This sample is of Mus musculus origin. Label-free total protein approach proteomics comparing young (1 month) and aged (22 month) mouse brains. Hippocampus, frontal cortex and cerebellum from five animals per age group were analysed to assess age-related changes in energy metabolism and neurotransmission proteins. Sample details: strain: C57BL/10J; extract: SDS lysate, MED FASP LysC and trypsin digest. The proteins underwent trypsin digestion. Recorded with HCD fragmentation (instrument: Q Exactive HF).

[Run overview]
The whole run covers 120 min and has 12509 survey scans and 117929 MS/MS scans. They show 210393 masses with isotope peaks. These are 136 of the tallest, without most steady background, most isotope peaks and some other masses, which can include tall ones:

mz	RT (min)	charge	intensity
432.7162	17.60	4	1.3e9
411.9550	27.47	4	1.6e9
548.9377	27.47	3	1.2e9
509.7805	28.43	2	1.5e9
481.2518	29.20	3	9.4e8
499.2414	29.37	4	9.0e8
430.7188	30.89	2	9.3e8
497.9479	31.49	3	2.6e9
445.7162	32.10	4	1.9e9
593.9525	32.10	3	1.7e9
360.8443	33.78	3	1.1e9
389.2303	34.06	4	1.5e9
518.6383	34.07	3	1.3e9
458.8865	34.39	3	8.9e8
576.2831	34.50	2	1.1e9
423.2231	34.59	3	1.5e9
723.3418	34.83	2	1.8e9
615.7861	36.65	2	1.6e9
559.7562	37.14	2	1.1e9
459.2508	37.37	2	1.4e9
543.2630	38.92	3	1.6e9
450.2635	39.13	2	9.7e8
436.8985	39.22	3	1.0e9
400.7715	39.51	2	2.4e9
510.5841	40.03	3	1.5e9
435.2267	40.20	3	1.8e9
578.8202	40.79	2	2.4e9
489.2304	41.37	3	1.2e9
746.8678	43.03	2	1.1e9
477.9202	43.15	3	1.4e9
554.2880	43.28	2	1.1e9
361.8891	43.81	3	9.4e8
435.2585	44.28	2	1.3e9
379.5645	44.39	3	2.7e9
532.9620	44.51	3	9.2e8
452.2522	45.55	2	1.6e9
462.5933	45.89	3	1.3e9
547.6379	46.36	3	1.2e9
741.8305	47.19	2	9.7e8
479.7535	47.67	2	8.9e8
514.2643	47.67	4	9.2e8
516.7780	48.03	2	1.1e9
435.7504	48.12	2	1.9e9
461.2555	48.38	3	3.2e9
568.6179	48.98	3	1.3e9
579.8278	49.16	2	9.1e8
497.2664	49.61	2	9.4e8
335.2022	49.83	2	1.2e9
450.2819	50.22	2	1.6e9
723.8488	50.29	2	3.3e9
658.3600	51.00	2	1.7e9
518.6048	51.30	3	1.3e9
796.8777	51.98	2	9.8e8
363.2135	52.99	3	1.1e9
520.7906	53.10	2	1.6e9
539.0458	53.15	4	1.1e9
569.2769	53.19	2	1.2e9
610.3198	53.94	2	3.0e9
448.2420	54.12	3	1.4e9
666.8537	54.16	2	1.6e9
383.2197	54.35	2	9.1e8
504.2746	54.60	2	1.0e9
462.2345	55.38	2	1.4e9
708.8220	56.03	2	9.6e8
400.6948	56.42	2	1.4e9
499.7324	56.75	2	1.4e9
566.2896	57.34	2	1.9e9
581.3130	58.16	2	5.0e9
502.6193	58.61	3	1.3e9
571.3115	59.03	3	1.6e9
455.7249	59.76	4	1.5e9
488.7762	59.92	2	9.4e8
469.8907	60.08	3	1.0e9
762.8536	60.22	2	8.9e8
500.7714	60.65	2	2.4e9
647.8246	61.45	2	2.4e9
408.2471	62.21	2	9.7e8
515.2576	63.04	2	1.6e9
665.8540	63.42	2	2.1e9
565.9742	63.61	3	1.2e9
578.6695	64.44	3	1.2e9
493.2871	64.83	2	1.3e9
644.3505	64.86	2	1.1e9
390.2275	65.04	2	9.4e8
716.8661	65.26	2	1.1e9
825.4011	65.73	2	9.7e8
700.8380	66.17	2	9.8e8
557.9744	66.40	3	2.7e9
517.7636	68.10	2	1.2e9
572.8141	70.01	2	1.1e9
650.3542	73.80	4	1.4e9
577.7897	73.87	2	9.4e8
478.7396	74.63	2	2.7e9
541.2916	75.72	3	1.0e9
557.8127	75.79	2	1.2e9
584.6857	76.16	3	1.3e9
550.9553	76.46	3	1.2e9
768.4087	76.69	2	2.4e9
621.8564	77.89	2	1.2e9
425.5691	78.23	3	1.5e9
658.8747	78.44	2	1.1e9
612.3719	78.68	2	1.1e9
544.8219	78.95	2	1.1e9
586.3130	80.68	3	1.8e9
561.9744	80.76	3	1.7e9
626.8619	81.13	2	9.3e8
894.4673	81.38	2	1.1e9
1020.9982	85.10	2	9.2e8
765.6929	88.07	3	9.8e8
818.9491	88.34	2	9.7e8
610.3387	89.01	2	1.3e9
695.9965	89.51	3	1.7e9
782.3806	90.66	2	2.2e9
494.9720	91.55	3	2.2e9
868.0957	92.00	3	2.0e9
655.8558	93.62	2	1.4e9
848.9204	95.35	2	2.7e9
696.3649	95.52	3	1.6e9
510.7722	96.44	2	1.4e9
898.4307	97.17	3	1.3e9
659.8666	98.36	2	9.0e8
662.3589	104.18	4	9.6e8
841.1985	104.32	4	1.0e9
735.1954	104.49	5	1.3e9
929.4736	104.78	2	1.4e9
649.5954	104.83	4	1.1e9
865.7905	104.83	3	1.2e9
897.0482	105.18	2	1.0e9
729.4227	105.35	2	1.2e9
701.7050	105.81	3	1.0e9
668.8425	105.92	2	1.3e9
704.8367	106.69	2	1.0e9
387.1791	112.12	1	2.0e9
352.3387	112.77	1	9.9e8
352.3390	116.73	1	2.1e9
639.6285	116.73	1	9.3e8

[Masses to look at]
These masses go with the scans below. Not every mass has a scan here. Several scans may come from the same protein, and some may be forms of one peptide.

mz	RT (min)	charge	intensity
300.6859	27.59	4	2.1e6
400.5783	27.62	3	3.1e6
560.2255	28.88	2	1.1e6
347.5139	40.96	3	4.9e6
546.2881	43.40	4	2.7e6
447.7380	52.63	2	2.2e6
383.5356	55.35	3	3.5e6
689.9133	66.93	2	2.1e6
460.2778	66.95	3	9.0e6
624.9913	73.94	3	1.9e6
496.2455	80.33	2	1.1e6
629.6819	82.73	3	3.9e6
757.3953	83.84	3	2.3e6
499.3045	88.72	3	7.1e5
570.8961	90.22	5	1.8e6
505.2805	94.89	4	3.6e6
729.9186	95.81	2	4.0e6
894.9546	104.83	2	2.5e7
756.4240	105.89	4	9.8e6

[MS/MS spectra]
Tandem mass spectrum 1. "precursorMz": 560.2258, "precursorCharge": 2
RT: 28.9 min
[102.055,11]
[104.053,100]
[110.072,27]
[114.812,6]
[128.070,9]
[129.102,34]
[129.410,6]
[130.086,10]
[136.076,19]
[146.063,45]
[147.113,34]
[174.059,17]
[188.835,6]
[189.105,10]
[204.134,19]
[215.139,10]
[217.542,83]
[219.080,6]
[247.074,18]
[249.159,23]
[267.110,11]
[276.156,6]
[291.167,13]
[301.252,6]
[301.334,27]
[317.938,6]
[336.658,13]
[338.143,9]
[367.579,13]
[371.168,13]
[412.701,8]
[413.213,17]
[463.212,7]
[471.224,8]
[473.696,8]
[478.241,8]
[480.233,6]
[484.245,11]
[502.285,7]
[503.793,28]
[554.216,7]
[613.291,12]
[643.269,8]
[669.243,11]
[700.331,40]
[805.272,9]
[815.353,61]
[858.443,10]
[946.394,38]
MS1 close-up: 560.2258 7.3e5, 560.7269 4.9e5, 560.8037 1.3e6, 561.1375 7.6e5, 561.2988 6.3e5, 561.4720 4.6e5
Best match: [+42.0106]-MMDSEAHEK (0.99)
Source protein: Mitochondrial nicotinamide adenine dinucleotide transporter SLC25A51 (Slc25a51, Q5HZI9)
Peak labels:
  102.055 imm E
  104.053 imm M
  110.072 imm H
  129.102 y1-18
  130.086 y1-17
  146.063 a1
  147.113 y1
  174.059 b1
  219.080 internal-MD-28
  247.074 internal-MD
  267.110 internal-HE
  276.156 y2
  338.143 internal-EAH
  413.213 y3
  473.696 y8^2+
  484.245 y4
  613.291 y5
  700.331 y6
  815.353 y7
  946.394 y8

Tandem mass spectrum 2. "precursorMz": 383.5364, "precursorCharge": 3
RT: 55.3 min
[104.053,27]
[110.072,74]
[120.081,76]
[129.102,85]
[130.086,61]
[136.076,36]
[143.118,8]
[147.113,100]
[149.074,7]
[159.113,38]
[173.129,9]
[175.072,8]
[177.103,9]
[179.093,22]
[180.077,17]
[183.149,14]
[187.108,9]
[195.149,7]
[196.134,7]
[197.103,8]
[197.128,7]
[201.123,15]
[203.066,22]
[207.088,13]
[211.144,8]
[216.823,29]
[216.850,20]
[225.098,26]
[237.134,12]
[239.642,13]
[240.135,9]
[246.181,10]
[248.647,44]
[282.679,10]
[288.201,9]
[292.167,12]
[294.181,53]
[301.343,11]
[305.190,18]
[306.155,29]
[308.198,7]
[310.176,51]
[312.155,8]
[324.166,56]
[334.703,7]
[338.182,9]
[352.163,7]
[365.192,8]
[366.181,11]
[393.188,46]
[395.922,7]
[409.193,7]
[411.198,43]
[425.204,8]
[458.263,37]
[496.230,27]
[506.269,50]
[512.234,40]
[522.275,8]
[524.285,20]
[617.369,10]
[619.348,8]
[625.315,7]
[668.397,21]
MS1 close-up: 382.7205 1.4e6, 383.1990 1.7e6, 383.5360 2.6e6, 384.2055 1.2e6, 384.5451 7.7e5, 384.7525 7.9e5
Best match: HISSVLSDYK (0.95)
Source protein: PH-interacting protein (Phip, Q8VDD9)
Peak labels:
  110.072 imm H
  129.102 y1-18
  130.086 y1-17
  136.076 imm Y
  147.113 y1
  292.167 y2-18
  310.176 y2
  338.182 b3
  425.204 y3
  506.269 y9^2+
  512.234 y4
  524.285 b5
  619.348 b6-18
  625.315 y5

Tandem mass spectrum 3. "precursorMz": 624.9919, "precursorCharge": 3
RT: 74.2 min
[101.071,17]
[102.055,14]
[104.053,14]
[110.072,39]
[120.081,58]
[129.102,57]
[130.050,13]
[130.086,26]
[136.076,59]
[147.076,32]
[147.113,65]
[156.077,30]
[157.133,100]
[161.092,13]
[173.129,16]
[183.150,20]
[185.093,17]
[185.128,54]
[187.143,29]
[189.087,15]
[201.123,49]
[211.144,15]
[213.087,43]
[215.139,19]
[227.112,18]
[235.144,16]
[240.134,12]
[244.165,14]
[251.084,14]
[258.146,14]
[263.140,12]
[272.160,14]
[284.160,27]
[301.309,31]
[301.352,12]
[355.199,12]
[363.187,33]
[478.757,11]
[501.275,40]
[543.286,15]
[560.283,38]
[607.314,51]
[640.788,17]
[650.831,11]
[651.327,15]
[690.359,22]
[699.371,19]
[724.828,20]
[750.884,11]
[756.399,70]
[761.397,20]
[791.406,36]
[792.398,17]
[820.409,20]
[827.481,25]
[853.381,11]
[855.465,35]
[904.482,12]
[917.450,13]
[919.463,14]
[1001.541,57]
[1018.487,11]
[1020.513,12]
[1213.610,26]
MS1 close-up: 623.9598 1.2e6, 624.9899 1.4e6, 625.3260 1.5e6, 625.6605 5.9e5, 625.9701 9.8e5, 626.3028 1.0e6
Best match: ALSTLSSPDPLTFSHATK (0.99)
Source protein: PH-interacting protein (Phip, Q8VDD9)
Peak labels:
  110.072 imm H
  120.081 imm F
  129.102 y1-18
  130.086 y1-17
  147.113 y1
  157.133 a2
  161.092 internal-ST-28
  173.129 internal-LS-28
  183.150 internal-PL-28
  185.093 internal-SP
  185.128 b2
  187.143 internal-TL-28
  189.087 internal-ST
  201.123 internal-LS
  211.144 internal-PL
  213.087 internal-PD
  215.139 internal-TL
  244.165 a3
  263.140 y5-18^2+
  272.160 b3
  355.199 b4-18
  501.275 y9^2+
  543.286 y5
  607.314 y11^2+
  650.831 y12^2+
  651.327 y12^2+ isotope
  690.359 y6
  750.884 y14^2+
  791.406 y7
  792.398 y15-18^2+
  904.482 y8
  1001.541 y9
  1213.610 y11

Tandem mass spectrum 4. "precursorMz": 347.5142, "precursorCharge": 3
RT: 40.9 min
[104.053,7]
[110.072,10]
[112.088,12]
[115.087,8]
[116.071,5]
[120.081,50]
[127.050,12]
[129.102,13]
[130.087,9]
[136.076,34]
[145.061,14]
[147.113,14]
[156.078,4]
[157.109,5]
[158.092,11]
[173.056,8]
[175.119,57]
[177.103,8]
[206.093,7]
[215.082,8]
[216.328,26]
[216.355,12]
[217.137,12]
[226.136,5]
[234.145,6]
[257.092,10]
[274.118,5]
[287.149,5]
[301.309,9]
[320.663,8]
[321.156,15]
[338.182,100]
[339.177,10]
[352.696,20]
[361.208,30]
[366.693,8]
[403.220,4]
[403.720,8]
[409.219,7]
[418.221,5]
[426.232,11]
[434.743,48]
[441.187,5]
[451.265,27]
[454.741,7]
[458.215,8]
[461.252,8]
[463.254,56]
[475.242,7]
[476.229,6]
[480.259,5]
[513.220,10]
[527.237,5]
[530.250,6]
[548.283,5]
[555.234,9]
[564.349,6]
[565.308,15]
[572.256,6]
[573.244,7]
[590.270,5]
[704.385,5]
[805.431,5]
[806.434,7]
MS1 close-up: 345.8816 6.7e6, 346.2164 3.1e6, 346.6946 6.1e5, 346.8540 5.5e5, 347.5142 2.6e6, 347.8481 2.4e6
Best match: DGFRNLYR (0.99)
Source protein: Mitochondrial nicotinamide adenine dinucleotide transporter SLC25A51 (Slc25a51, Q5HZI9)
Peak labels:
  112.088 imm R-17
  120.081 imm F
  136.076 imm Y
  145.061 a2
  157.109 y1-18
  158.092 y1-17
  173.056 b2
  175.119 y1
  226.136 y3^2+
  321.156 y2-17
  338.182 y2
  352.696 y5-17^2+
  361.208 y5^2+
  418.221 internal-FRN
  426.232 y6-17^2+
  434.743 y6^2+
  451.265 y3
  454.741 y7-17^2+
  458.215 b4-18
  463.254 y7^2+
  475.242 internal-GFRN
  476.229 b4
  548.283 y4-17
  565.308 y4
  572.256 b5-18
  573.244 b5-17
  590.270 b5
  704.385 y5-17

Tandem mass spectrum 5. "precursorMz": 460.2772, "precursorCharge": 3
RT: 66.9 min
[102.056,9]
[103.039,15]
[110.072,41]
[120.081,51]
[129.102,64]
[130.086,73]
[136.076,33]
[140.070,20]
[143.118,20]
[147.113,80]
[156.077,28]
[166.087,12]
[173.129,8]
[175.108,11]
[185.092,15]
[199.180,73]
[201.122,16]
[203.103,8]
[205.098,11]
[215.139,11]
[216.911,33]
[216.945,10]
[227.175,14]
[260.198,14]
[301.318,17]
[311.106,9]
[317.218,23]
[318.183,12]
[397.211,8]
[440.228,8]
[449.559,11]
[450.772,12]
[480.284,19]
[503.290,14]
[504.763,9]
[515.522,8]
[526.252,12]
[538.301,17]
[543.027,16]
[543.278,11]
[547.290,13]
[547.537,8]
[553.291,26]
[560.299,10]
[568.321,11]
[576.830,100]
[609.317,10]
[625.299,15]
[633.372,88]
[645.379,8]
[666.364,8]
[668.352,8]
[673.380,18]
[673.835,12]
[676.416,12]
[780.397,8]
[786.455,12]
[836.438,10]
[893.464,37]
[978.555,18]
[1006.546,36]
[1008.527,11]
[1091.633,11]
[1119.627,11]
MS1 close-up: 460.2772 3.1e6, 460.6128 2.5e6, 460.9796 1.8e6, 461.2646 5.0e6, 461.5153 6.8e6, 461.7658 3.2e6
Best match: ILFRQQLYGIK (0.99)
Source protein: Mitochondrial nicotinamide adenine dinucleotide transporter SLC25A51 (Slc25a51, Q5HZI9)
Peak labels:
  120.081 imm F
  129.102 y1-18
  130.086 y1-17
  136.076 imm Y
  147.113 y1
  199.180 a2
  227.175 b2
  260.198 y2
  317.218 y3
  480.284 y4
  503.290 y8^2+
  568.321 y9-17^2+
  576.830 y9^2+
  633.372 y10^2+
  786.455 b6
  1091.633 a9
  1119.627 b9

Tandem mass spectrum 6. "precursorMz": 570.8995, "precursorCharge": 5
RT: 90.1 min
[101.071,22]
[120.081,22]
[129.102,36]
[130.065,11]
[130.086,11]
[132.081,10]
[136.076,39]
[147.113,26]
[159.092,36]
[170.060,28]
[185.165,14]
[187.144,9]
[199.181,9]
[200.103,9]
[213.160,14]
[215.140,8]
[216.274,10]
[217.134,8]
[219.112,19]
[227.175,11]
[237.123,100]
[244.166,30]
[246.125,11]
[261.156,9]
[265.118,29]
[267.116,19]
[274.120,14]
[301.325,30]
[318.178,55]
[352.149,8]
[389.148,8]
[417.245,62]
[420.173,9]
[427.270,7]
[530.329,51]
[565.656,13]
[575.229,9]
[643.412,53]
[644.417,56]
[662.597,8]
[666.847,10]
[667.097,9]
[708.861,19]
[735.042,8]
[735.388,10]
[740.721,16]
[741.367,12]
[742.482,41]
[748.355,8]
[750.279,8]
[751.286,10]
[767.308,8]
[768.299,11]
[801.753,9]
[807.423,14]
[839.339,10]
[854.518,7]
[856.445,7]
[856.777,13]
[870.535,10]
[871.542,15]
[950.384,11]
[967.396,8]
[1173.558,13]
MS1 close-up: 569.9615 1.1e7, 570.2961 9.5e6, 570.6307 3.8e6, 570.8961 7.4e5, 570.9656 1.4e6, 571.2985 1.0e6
Best match: no reliable match
Some peaks fit a peptide that may have been co-isolated: TYSWDNAQVILVGNK, charge 3, m/z 569.96; its peaks: y1 147.113, y2 261.156, b2 265.118, y3 318.178, b3 352.149, y4 417.245, y5 530.329, y6 643.412, y7 742.482, y8 870.535

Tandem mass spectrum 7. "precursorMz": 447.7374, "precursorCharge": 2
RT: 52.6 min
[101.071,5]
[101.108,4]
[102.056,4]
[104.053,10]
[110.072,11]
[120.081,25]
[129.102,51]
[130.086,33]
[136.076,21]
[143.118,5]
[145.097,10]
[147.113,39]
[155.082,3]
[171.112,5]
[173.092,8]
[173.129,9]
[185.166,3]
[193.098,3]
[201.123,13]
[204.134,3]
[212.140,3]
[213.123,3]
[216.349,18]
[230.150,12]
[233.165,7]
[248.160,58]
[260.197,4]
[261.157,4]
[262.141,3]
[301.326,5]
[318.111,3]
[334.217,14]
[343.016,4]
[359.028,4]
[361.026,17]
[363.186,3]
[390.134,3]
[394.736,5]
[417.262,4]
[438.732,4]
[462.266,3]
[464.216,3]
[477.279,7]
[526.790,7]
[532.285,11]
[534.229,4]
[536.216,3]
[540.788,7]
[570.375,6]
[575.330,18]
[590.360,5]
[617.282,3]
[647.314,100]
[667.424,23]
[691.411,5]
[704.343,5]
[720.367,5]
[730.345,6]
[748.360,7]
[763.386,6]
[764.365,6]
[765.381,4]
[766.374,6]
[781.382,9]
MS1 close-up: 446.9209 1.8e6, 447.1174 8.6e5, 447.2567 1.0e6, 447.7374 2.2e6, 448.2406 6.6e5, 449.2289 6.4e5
Best match: unidentified

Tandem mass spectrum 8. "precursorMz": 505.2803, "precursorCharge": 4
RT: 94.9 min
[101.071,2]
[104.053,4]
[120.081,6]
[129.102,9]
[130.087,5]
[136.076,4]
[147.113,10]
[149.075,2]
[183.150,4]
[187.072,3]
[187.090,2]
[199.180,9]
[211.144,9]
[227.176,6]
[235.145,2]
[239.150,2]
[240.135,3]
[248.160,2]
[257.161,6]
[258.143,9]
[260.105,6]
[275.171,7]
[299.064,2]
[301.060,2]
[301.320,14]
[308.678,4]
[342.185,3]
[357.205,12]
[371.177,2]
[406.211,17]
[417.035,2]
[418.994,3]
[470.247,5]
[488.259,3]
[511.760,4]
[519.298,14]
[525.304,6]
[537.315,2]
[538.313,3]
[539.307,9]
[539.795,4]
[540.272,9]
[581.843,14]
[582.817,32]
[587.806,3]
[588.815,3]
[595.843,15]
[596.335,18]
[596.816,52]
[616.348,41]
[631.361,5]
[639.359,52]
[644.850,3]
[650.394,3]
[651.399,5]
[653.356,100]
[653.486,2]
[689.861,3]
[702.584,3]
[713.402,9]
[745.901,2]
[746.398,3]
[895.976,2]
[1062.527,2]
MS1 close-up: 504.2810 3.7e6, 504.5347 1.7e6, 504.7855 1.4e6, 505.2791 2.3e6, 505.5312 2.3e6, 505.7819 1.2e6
Best match: DGFRNLYRGILPPLMQK (0.99)
Source protein: Mitochondrial nicotinamide adenine dinucleotide transporter SLC25A51 (Slc25a51, Q5HZI9)
Peak labels:
  101.071 imm Q
  104.053 imm M
  120.081 imm F
  129.102 y1-18
  130.087 y1-17
  136.076 imm Y
  147.113 y1
  183.150 internal-LP-28
  199.180 internal-IL-28
  211.144 internal-LP
  227.176 internal-IL
  257.161 y2-18
  258.143 y2-17
  260.105 internal-MQ
  275.171 y2
  308.678 y5^2+
  342.185 internal-PLM
  357.205 y6^2+
  406.211 y3
  470.247 internal-PLMQ
  511.760 b8^2+
  519.298 y4
  540.272 b9^2+
  587.806 b10-18^2+
  596.816 b10^2+
  616.348 y5
  644.850 b11-17^2+
  653.356 b11^2+
  713.402 y6

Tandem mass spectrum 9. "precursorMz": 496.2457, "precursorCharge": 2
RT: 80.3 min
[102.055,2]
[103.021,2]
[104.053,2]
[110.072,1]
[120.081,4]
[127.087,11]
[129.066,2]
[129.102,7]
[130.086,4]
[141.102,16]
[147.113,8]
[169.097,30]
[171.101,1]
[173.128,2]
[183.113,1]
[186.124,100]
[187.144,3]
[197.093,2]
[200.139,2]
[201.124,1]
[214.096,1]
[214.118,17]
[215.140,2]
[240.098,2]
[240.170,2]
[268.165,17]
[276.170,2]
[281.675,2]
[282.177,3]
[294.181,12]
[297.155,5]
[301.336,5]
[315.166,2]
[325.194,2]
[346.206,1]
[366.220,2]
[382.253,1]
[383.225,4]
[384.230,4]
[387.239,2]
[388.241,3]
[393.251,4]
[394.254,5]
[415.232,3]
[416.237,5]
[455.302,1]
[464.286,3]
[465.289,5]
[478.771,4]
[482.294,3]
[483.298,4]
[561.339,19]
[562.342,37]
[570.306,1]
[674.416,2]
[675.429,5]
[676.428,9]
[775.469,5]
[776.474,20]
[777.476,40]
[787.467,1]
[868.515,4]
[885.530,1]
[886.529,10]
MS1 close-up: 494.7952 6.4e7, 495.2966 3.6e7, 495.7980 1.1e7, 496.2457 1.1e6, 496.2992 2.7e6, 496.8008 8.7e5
Best match: none found
Some peaks fit a peptide that may have been co-isolated: NVTLPAVFK, charge 2, m/z 494.80; its peaks: y1 147.113, b2 214.118, y2 294.181, b3 315.166, y3 393.251, y4 464.286, y5 561.339, y7 775.469

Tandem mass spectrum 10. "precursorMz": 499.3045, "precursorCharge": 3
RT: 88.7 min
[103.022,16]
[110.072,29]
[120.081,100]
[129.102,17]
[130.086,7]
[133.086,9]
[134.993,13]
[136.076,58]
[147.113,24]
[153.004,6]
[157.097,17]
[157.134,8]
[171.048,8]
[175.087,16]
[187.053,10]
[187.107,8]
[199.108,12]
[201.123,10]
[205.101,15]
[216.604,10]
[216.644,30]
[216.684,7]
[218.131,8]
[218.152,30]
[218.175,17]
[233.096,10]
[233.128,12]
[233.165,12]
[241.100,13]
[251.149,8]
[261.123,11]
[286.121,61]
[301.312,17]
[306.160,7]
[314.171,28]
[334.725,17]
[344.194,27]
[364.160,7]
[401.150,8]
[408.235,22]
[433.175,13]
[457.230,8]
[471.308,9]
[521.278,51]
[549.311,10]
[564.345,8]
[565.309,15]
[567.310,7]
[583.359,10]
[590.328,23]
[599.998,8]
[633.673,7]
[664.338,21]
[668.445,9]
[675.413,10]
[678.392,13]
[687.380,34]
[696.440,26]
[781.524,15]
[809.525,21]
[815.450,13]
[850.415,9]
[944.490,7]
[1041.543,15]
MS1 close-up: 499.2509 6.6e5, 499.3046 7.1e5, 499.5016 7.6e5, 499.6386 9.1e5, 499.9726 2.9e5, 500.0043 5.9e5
Best match: ALLRELLPPAAGFK (0.90)
Source protein: Xyloside xylosyltransferase 1 (Xxylt1, Q3U4G3)
Peak labels:
  120.081 imm F
  129.102 y1-18
  130.086 y1-17
  147.113 y1
  157.134 a2
  344.194 y7^2+
  564.345 b11-18^2+
  583.359 b5
  590.328 y6
  668.445 a6
  687.380 y7
  696.440 b6
  781.524 a7
  809.525 b7

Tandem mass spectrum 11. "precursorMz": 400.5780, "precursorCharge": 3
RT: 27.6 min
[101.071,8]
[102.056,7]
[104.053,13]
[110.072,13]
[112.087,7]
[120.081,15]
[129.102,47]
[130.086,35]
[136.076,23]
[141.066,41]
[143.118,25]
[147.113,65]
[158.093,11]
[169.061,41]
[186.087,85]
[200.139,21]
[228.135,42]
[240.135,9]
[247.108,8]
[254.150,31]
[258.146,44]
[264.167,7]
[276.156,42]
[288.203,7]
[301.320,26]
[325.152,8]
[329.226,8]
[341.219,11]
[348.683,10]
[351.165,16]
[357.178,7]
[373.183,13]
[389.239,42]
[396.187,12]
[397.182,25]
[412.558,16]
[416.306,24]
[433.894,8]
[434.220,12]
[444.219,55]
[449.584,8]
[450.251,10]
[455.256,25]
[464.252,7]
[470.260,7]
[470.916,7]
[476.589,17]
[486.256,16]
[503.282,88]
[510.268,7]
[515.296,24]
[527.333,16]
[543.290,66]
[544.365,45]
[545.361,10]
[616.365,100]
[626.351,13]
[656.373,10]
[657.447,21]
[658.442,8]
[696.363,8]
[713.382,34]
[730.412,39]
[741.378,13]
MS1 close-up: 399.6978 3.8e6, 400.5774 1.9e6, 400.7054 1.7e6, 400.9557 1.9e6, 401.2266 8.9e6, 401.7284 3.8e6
Best match: TRDAVLQLRK (0.99)
Source protein: Mitochondrial nicotinamide adenine dinucleotide transporter SLC25A51 (Slc25a51, Q5HZI9)
Peak labels:
  101.071 imm Q
  112.087 imm R-17
  129.102 y1-18
  130.086 y1-17
  147.113 y1
  200.139 y3-17^2+
  264.167 y4-17^2+
  329.226 y5^2+
  341.219 internal-VLQ
  373.183 b3
  444.219 b4
  515.296 a5
  527.333 y4-17
  543.290 b5
  544.365 y4
  656.373 b6
  657.447 y5

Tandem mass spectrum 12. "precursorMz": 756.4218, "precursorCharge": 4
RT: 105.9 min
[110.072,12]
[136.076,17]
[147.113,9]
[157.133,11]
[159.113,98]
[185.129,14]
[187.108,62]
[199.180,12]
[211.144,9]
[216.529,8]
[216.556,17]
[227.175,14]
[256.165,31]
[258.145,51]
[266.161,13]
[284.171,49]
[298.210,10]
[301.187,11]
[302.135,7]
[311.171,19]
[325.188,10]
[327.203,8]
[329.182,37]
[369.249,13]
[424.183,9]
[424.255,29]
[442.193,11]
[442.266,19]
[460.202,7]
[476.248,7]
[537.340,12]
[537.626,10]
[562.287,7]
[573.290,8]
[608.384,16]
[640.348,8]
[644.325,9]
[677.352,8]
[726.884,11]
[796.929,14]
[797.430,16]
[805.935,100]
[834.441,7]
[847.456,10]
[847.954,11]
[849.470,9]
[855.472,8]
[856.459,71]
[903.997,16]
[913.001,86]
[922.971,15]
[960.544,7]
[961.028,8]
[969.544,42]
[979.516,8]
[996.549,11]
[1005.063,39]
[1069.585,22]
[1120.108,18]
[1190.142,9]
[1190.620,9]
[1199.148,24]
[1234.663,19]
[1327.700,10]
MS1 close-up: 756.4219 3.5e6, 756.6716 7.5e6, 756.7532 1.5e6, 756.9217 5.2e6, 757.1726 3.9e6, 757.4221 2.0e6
Best match: SVAALLAGTTEAILTPFERVQTLLQDHK (0.99)
Source protein: Mitochondrial nicotinamide adenine dinucleotide transporter SLC25A51 (Slc25a51, Q5HZI9)
Peak labels:
  110.072 imm H
  147.113 y1
  157.133 internal-AL-28
  159.113 a2
  185.129 internal-AL
  187.108 b2
  199.180 internal-LL-28
  227.175 internal-LL
  256.165 internal-AAL
  258.145 b3
  266.161 y2-18
  284.171 y2
  298.210 internal-ALL
  301.187 a4
  302.135 internal-TEA
  311.171 b4-18
  329.182 b4
  369.249 internal-AALL
  424.255 b5-18
  442.266 b5
  537.340 b6-18
  537.626 y13^3+
  796.929 y13-18^2+
  797.430 y13-17^2+
  805.935 y13^2+
  847.456 y14-18^2+
  847.954 y14-17^2+
  856.459 y14^2+
  903.997 y15-18^2+
  913.001 y15^2+
  960.544 y16-18^2+
  961.028 y16-17^2+
  969.544 y16^2+
  1005.063 y17^2+
  1069.585 y18^2+
  1120.108 y19^2+
  1190.142 y21-18^2+
  1190.620 y21-17^2+
  1199.148 y21^2+
  1234.663 y22^2+

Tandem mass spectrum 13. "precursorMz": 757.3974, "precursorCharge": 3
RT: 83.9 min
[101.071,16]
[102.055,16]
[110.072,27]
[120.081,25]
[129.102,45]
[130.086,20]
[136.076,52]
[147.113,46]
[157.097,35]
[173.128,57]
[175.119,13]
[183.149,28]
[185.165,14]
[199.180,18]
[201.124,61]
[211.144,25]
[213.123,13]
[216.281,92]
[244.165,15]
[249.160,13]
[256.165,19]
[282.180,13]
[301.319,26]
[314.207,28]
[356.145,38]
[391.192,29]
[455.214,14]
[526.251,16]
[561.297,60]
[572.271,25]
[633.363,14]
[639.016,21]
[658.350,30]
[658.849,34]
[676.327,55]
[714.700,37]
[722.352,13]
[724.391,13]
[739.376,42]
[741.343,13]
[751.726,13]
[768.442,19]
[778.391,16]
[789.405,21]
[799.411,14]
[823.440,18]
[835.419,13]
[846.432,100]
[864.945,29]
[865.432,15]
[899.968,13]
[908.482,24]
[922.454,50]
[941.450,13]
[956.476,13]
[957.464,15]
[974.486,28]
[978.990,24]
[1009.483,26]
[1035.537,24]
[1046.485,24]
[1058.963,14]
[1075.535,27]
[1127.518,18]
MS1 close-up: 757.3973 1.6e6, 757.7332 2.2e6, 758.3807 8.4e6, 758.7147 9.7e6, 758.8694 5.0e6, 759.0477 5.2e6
Best match: SILLDMATRPAGQNLQGIEDK (0.90)
Source protein: PH-interacting protein (Phip, Q8VDD9)
Peak labels:
  101.071 imm Q
  102.055 imm E
  129.102 y1-18
  130.086 y1-17
  147.113 y1
  173.128 a2
  201.124 b2
  314.207 b3
  751.726 prec-17^3+
  799.411 y15^2+
  864.945 y16^2+
  922.454 y17^2+
  978.990 y18^2+
  1035.537 y19^2+

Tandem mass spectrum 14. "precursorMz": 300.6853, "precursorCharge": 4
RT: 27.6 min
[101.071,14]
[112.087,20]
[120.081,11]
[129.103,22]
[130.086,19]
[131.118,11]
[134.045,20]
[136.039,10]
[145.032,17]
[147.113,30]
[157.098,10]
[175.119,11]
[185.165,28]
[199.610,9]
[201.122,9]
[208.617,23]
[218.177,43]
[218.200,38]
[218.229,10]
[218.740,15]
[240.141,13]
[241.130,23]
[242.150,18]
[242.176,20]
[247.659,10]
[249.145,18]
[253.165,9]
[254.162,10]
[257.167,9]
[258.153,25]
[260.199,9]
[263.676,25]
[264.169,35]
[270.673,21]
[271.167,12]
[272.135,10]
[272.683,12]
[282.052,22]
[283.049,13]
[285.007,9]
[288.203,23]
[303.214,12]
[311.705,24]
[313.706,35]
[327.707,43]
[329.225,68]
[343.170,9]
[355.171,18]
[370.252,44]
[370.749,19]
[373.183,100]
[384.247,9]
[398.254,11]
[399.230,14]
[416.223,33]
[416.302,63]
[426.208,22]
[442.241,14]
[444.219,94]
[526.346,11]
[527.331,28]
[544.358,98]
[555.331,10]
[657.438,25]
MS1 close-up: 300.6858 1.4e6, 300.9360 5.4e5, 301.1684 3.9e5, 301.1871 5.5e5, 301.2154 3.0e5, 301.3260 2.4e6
Same neutral mass as scan 11, at another charge and at about the same time. Shared peaks include that scan's b3, b4, y1, y4, y5 and y5^2+.
Best match: TRDAVLQLRK (0.99)
Source protein: Mitochondrial nicotinamide adenine dinucleotide transporter SLC25A51 (Slc25a51, Q5HZI9)
Peak labels:
  101.071 imm Q
  112.087 imm R-17
  129.103 y1-18
  130.086 y1-17
  147.113 y1
  240.141 b2-18
  241.130 b2-17
  242.150 internal-LQ
  258.153 b2
  264.169 y4-17^2+
  272.135 internal-RD
  272.683 y4^2+
  303.214 y2
  329.225 y5^2+
  343.170 internal-RDA
  355.171 b3-18
  373.183 b3
  416.223 a4
  416.302 y3
  426.208 b4-18
  442.241 internal-RDAV
  444.219 b4
  526.346 y4-18
  527.331 y4-17
  544.358 y4
  657.438 y5

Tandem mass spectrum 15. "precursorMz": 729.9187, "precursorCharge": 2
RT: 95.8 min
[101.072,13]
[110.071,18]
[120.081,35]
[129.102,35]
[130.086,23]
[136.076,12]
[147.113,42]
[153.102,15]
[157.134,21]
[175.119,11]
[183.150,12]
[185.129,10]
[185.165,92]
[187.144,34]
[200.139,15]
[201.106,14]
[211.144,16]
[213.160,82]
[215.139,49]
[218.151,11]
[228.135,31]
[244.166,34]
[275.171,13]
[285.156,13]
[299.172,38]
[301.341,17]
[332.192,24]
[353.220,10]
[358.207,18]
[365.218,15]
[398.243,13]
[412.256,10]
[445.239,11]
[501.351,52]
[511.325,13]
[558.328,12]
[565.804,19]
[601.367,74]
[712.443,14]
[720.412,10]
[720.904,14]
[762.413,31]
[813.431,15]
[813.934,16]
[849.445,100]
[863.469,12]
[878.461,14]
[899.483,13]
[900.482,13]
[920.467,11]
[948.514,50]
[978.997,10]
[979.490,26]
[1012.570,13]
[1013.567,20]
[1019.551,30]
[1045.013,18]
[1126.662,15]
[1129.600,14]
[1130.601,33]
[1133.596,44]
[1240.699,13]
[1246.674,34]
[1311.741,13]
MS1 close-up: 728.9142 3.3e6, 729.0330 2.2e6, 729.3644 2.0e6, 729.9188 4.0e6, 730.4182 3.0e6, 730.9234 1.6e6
Best match: VILNAVSGFLSNPK (0.99)
Source protein: Torsin-1A (Tor1a, Q9ER39)
Peak labels:
  120.081 imm F
  129.102 y1-18
  130.086 y1-17
  147.113 y1
  185.165 a2
  200.139 internal-LN-28
  213.160 b2
  228.135 internal-LN
  244.166 y2
  285.156 internal-NAV
  299.172 internal-LNA
  358.207 y3
  412.256 internal-ILNA
  445.239 y4
  511.325 b5
  558.328 y5
  720.904 prec-18^2+
  762.413 y7
  849.445 y8
  948.514 y9
  1019.551 y10
  1133.596 y11
  1246.674 y12

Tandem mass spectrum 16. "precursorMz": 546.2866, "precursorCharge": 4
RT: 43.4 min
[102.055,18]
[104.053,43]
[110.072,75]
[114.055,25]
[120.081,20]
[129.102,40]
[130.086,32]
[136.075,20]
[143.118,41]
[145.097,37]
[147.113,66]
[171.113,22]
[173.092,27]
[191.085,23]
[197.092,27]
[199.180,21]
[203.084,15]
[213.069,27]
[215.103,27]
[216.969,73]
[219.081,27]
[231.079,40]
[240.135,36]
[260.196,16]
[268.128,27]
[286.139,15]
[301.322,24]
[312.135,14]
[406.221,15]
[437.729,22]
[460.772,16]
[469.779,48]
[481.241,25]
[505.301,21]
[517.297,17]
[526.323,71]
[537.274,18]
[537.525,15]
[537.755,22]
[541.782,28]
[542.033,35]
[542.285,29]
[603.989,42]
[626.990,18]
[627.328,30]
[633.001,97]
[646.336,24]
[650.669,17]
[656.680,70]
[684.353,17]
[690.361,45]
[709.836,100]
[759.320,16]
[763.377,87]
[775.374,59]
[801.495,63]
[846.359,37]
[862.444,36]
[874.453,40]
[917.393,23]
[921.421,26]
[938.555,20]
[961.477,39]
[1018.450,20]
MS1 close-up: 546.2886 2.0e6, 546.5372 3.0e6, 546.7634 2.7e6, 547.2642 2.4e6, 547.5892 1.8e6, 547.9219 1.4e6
Best match: [+42.0106]-ATASPRSDTSDIHSGRLQLK (0.90)
Source protein: NEDD4-like E3 ubiquitin-protein ligase WWP1 (Wwp1, Q8BZZ3)
Peak labels:
  110.072 imm H
  114.055 b1
  129.102 y1-18
  130.086 y1-17
  147.113 y1
  197.092 b2-18
  215.103 b2
  260.196 y2
  268.128 b3-18
  286.139 b3
  460.772 y8-18^2+
  469.779 y8^2+
  526.323 y9^2+
  541.782 prec-18^4+
  542.033 prec-17^4+
  542.285 prec-17^4+ isotope
  603.989 y16^3+
  633.001 y17^3+
  656.680 y18^3+
  690.361 y19^3+
  801.495 y7
  938.555 y8

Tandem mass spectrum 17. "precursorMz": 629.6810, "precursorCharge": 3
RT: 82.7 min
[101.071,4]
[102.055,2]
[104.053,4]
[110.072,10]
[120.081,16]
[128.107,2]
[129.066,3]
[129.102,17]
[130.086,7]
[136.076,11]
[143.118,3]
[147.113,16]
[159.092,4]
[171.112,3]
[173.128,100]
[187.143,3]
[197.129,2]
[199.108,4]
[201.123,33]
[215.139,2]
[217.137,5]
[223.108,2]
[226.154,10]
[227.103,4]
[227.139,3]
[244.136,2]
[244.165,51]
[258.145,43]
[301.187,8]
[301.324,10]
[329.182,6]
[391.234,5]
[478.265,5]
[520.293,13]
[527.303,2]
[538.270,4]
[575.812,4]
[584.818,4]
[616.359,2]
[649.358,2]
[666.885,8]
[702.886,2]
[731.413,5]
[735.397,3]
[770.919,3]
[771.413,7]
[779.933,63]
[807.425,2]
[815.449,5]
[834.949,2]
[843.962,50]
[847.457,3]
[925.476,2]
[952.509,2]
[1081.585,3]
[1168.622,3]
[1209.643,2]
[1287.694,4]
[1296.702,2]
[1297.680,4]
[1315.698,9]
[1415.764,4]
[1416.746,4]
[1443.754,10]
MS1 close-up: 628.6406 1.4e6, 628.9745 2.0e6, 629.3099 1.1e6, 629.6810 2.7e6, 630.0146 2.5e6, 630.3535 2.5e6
Best match: SLGAPETLQRVSGISFPK (0.99)
Source protein: Threonine--tRNA ligase, mitochondrial (Tars2, Q3UQ84)
Peak labels:
  101.071 imm Q
  102.055 imm E
  120.081 imm F
  129.066 internal-GA
  129.102 y1-18
  130.086 y1-17
  143.118 internal-LG-28
  147.113 y1
  171.112 internal-LG
  173.128 a2
  187.143 internal-TL-28
  197.129 internal-TL-18
  199.108 internal-PE-28
  201.123 b2
  215.139 internal-TL
  226.154 y2-18
  227.103 internal-PE
  227.139 y2-17
  244.165 y2
  258.145 b3
  301.187 a4
  329.182 b4
  391.234 y3
  478.265 y4
  616.359 y11^2+
  666.885 y12^2+
  731.413 y13^2+
  735.397 y7
  771.413 y14-17^2+
  779.933 y14^2+
  815.449 y15^2+
  834.949 y16-18^2+
  843.962 y16^2+

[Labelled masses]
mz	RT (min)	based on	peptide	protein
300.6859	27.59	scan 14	TRDAVLQLRK	Slc25a51
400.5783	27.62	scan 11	TRDAVLQLRK	Slc25a51
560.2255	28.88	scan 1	[+42.0106]-MMDSEAHEK	Slc25a51
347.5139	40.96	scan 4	DGFRNLYR	Slc25a51
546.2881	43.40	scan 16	[+42.0106]-ATASPRSDTSDIHSGRLQLK	Wwp1
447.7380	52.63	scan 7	unknown	-
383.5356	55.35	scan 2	HISSVLSDYK	Phip
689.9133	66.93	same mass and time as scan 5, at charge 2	ILFRQQLYGIK	Slc25a51
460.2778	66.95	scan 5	ILFRQQLYGIK	Slc25a51
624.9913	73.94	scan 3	ALSTLSSPDPLTFSHATK	Phip
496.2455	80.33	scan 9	unknown	-
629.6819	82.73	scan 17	SLGAPETLQRVSGISFPK	Tars2
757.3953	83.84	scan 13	SILLDMATRPAGQNLQGIEDK	Phip
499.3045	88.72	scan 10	ALLRELLPPAAGFK	Xxylt1
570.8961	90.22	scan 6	unknown	-
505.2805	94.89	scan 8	DGFRNLYRGILPPLMQK	Slc25a51
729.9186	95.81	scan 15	VILNAVSGFLSNPK	Tor1a
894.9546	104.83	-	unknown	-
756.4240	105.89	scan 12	SVAALLAGTTEAILTPFERVQTLLQDHK	Slc25a51

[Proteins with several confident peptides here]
- Scans 1, 4, 5, 8, 11, 12 and 14: 6 peptides of Mitochondrial nicotinamide adenine dinucleotide transporter SLC25A51 (Slc25a51, Q5HZI9). These scans cover residues 1-9, 54-91 and 123-150 of its 298 residues.
- Scans 2, 3 and 13: 3 peptides of PH-interacting protein (Phip, Q8VDD9). These scans cover residues 401-421, 1417-1426 and 1554-1571 of its 1821 residues.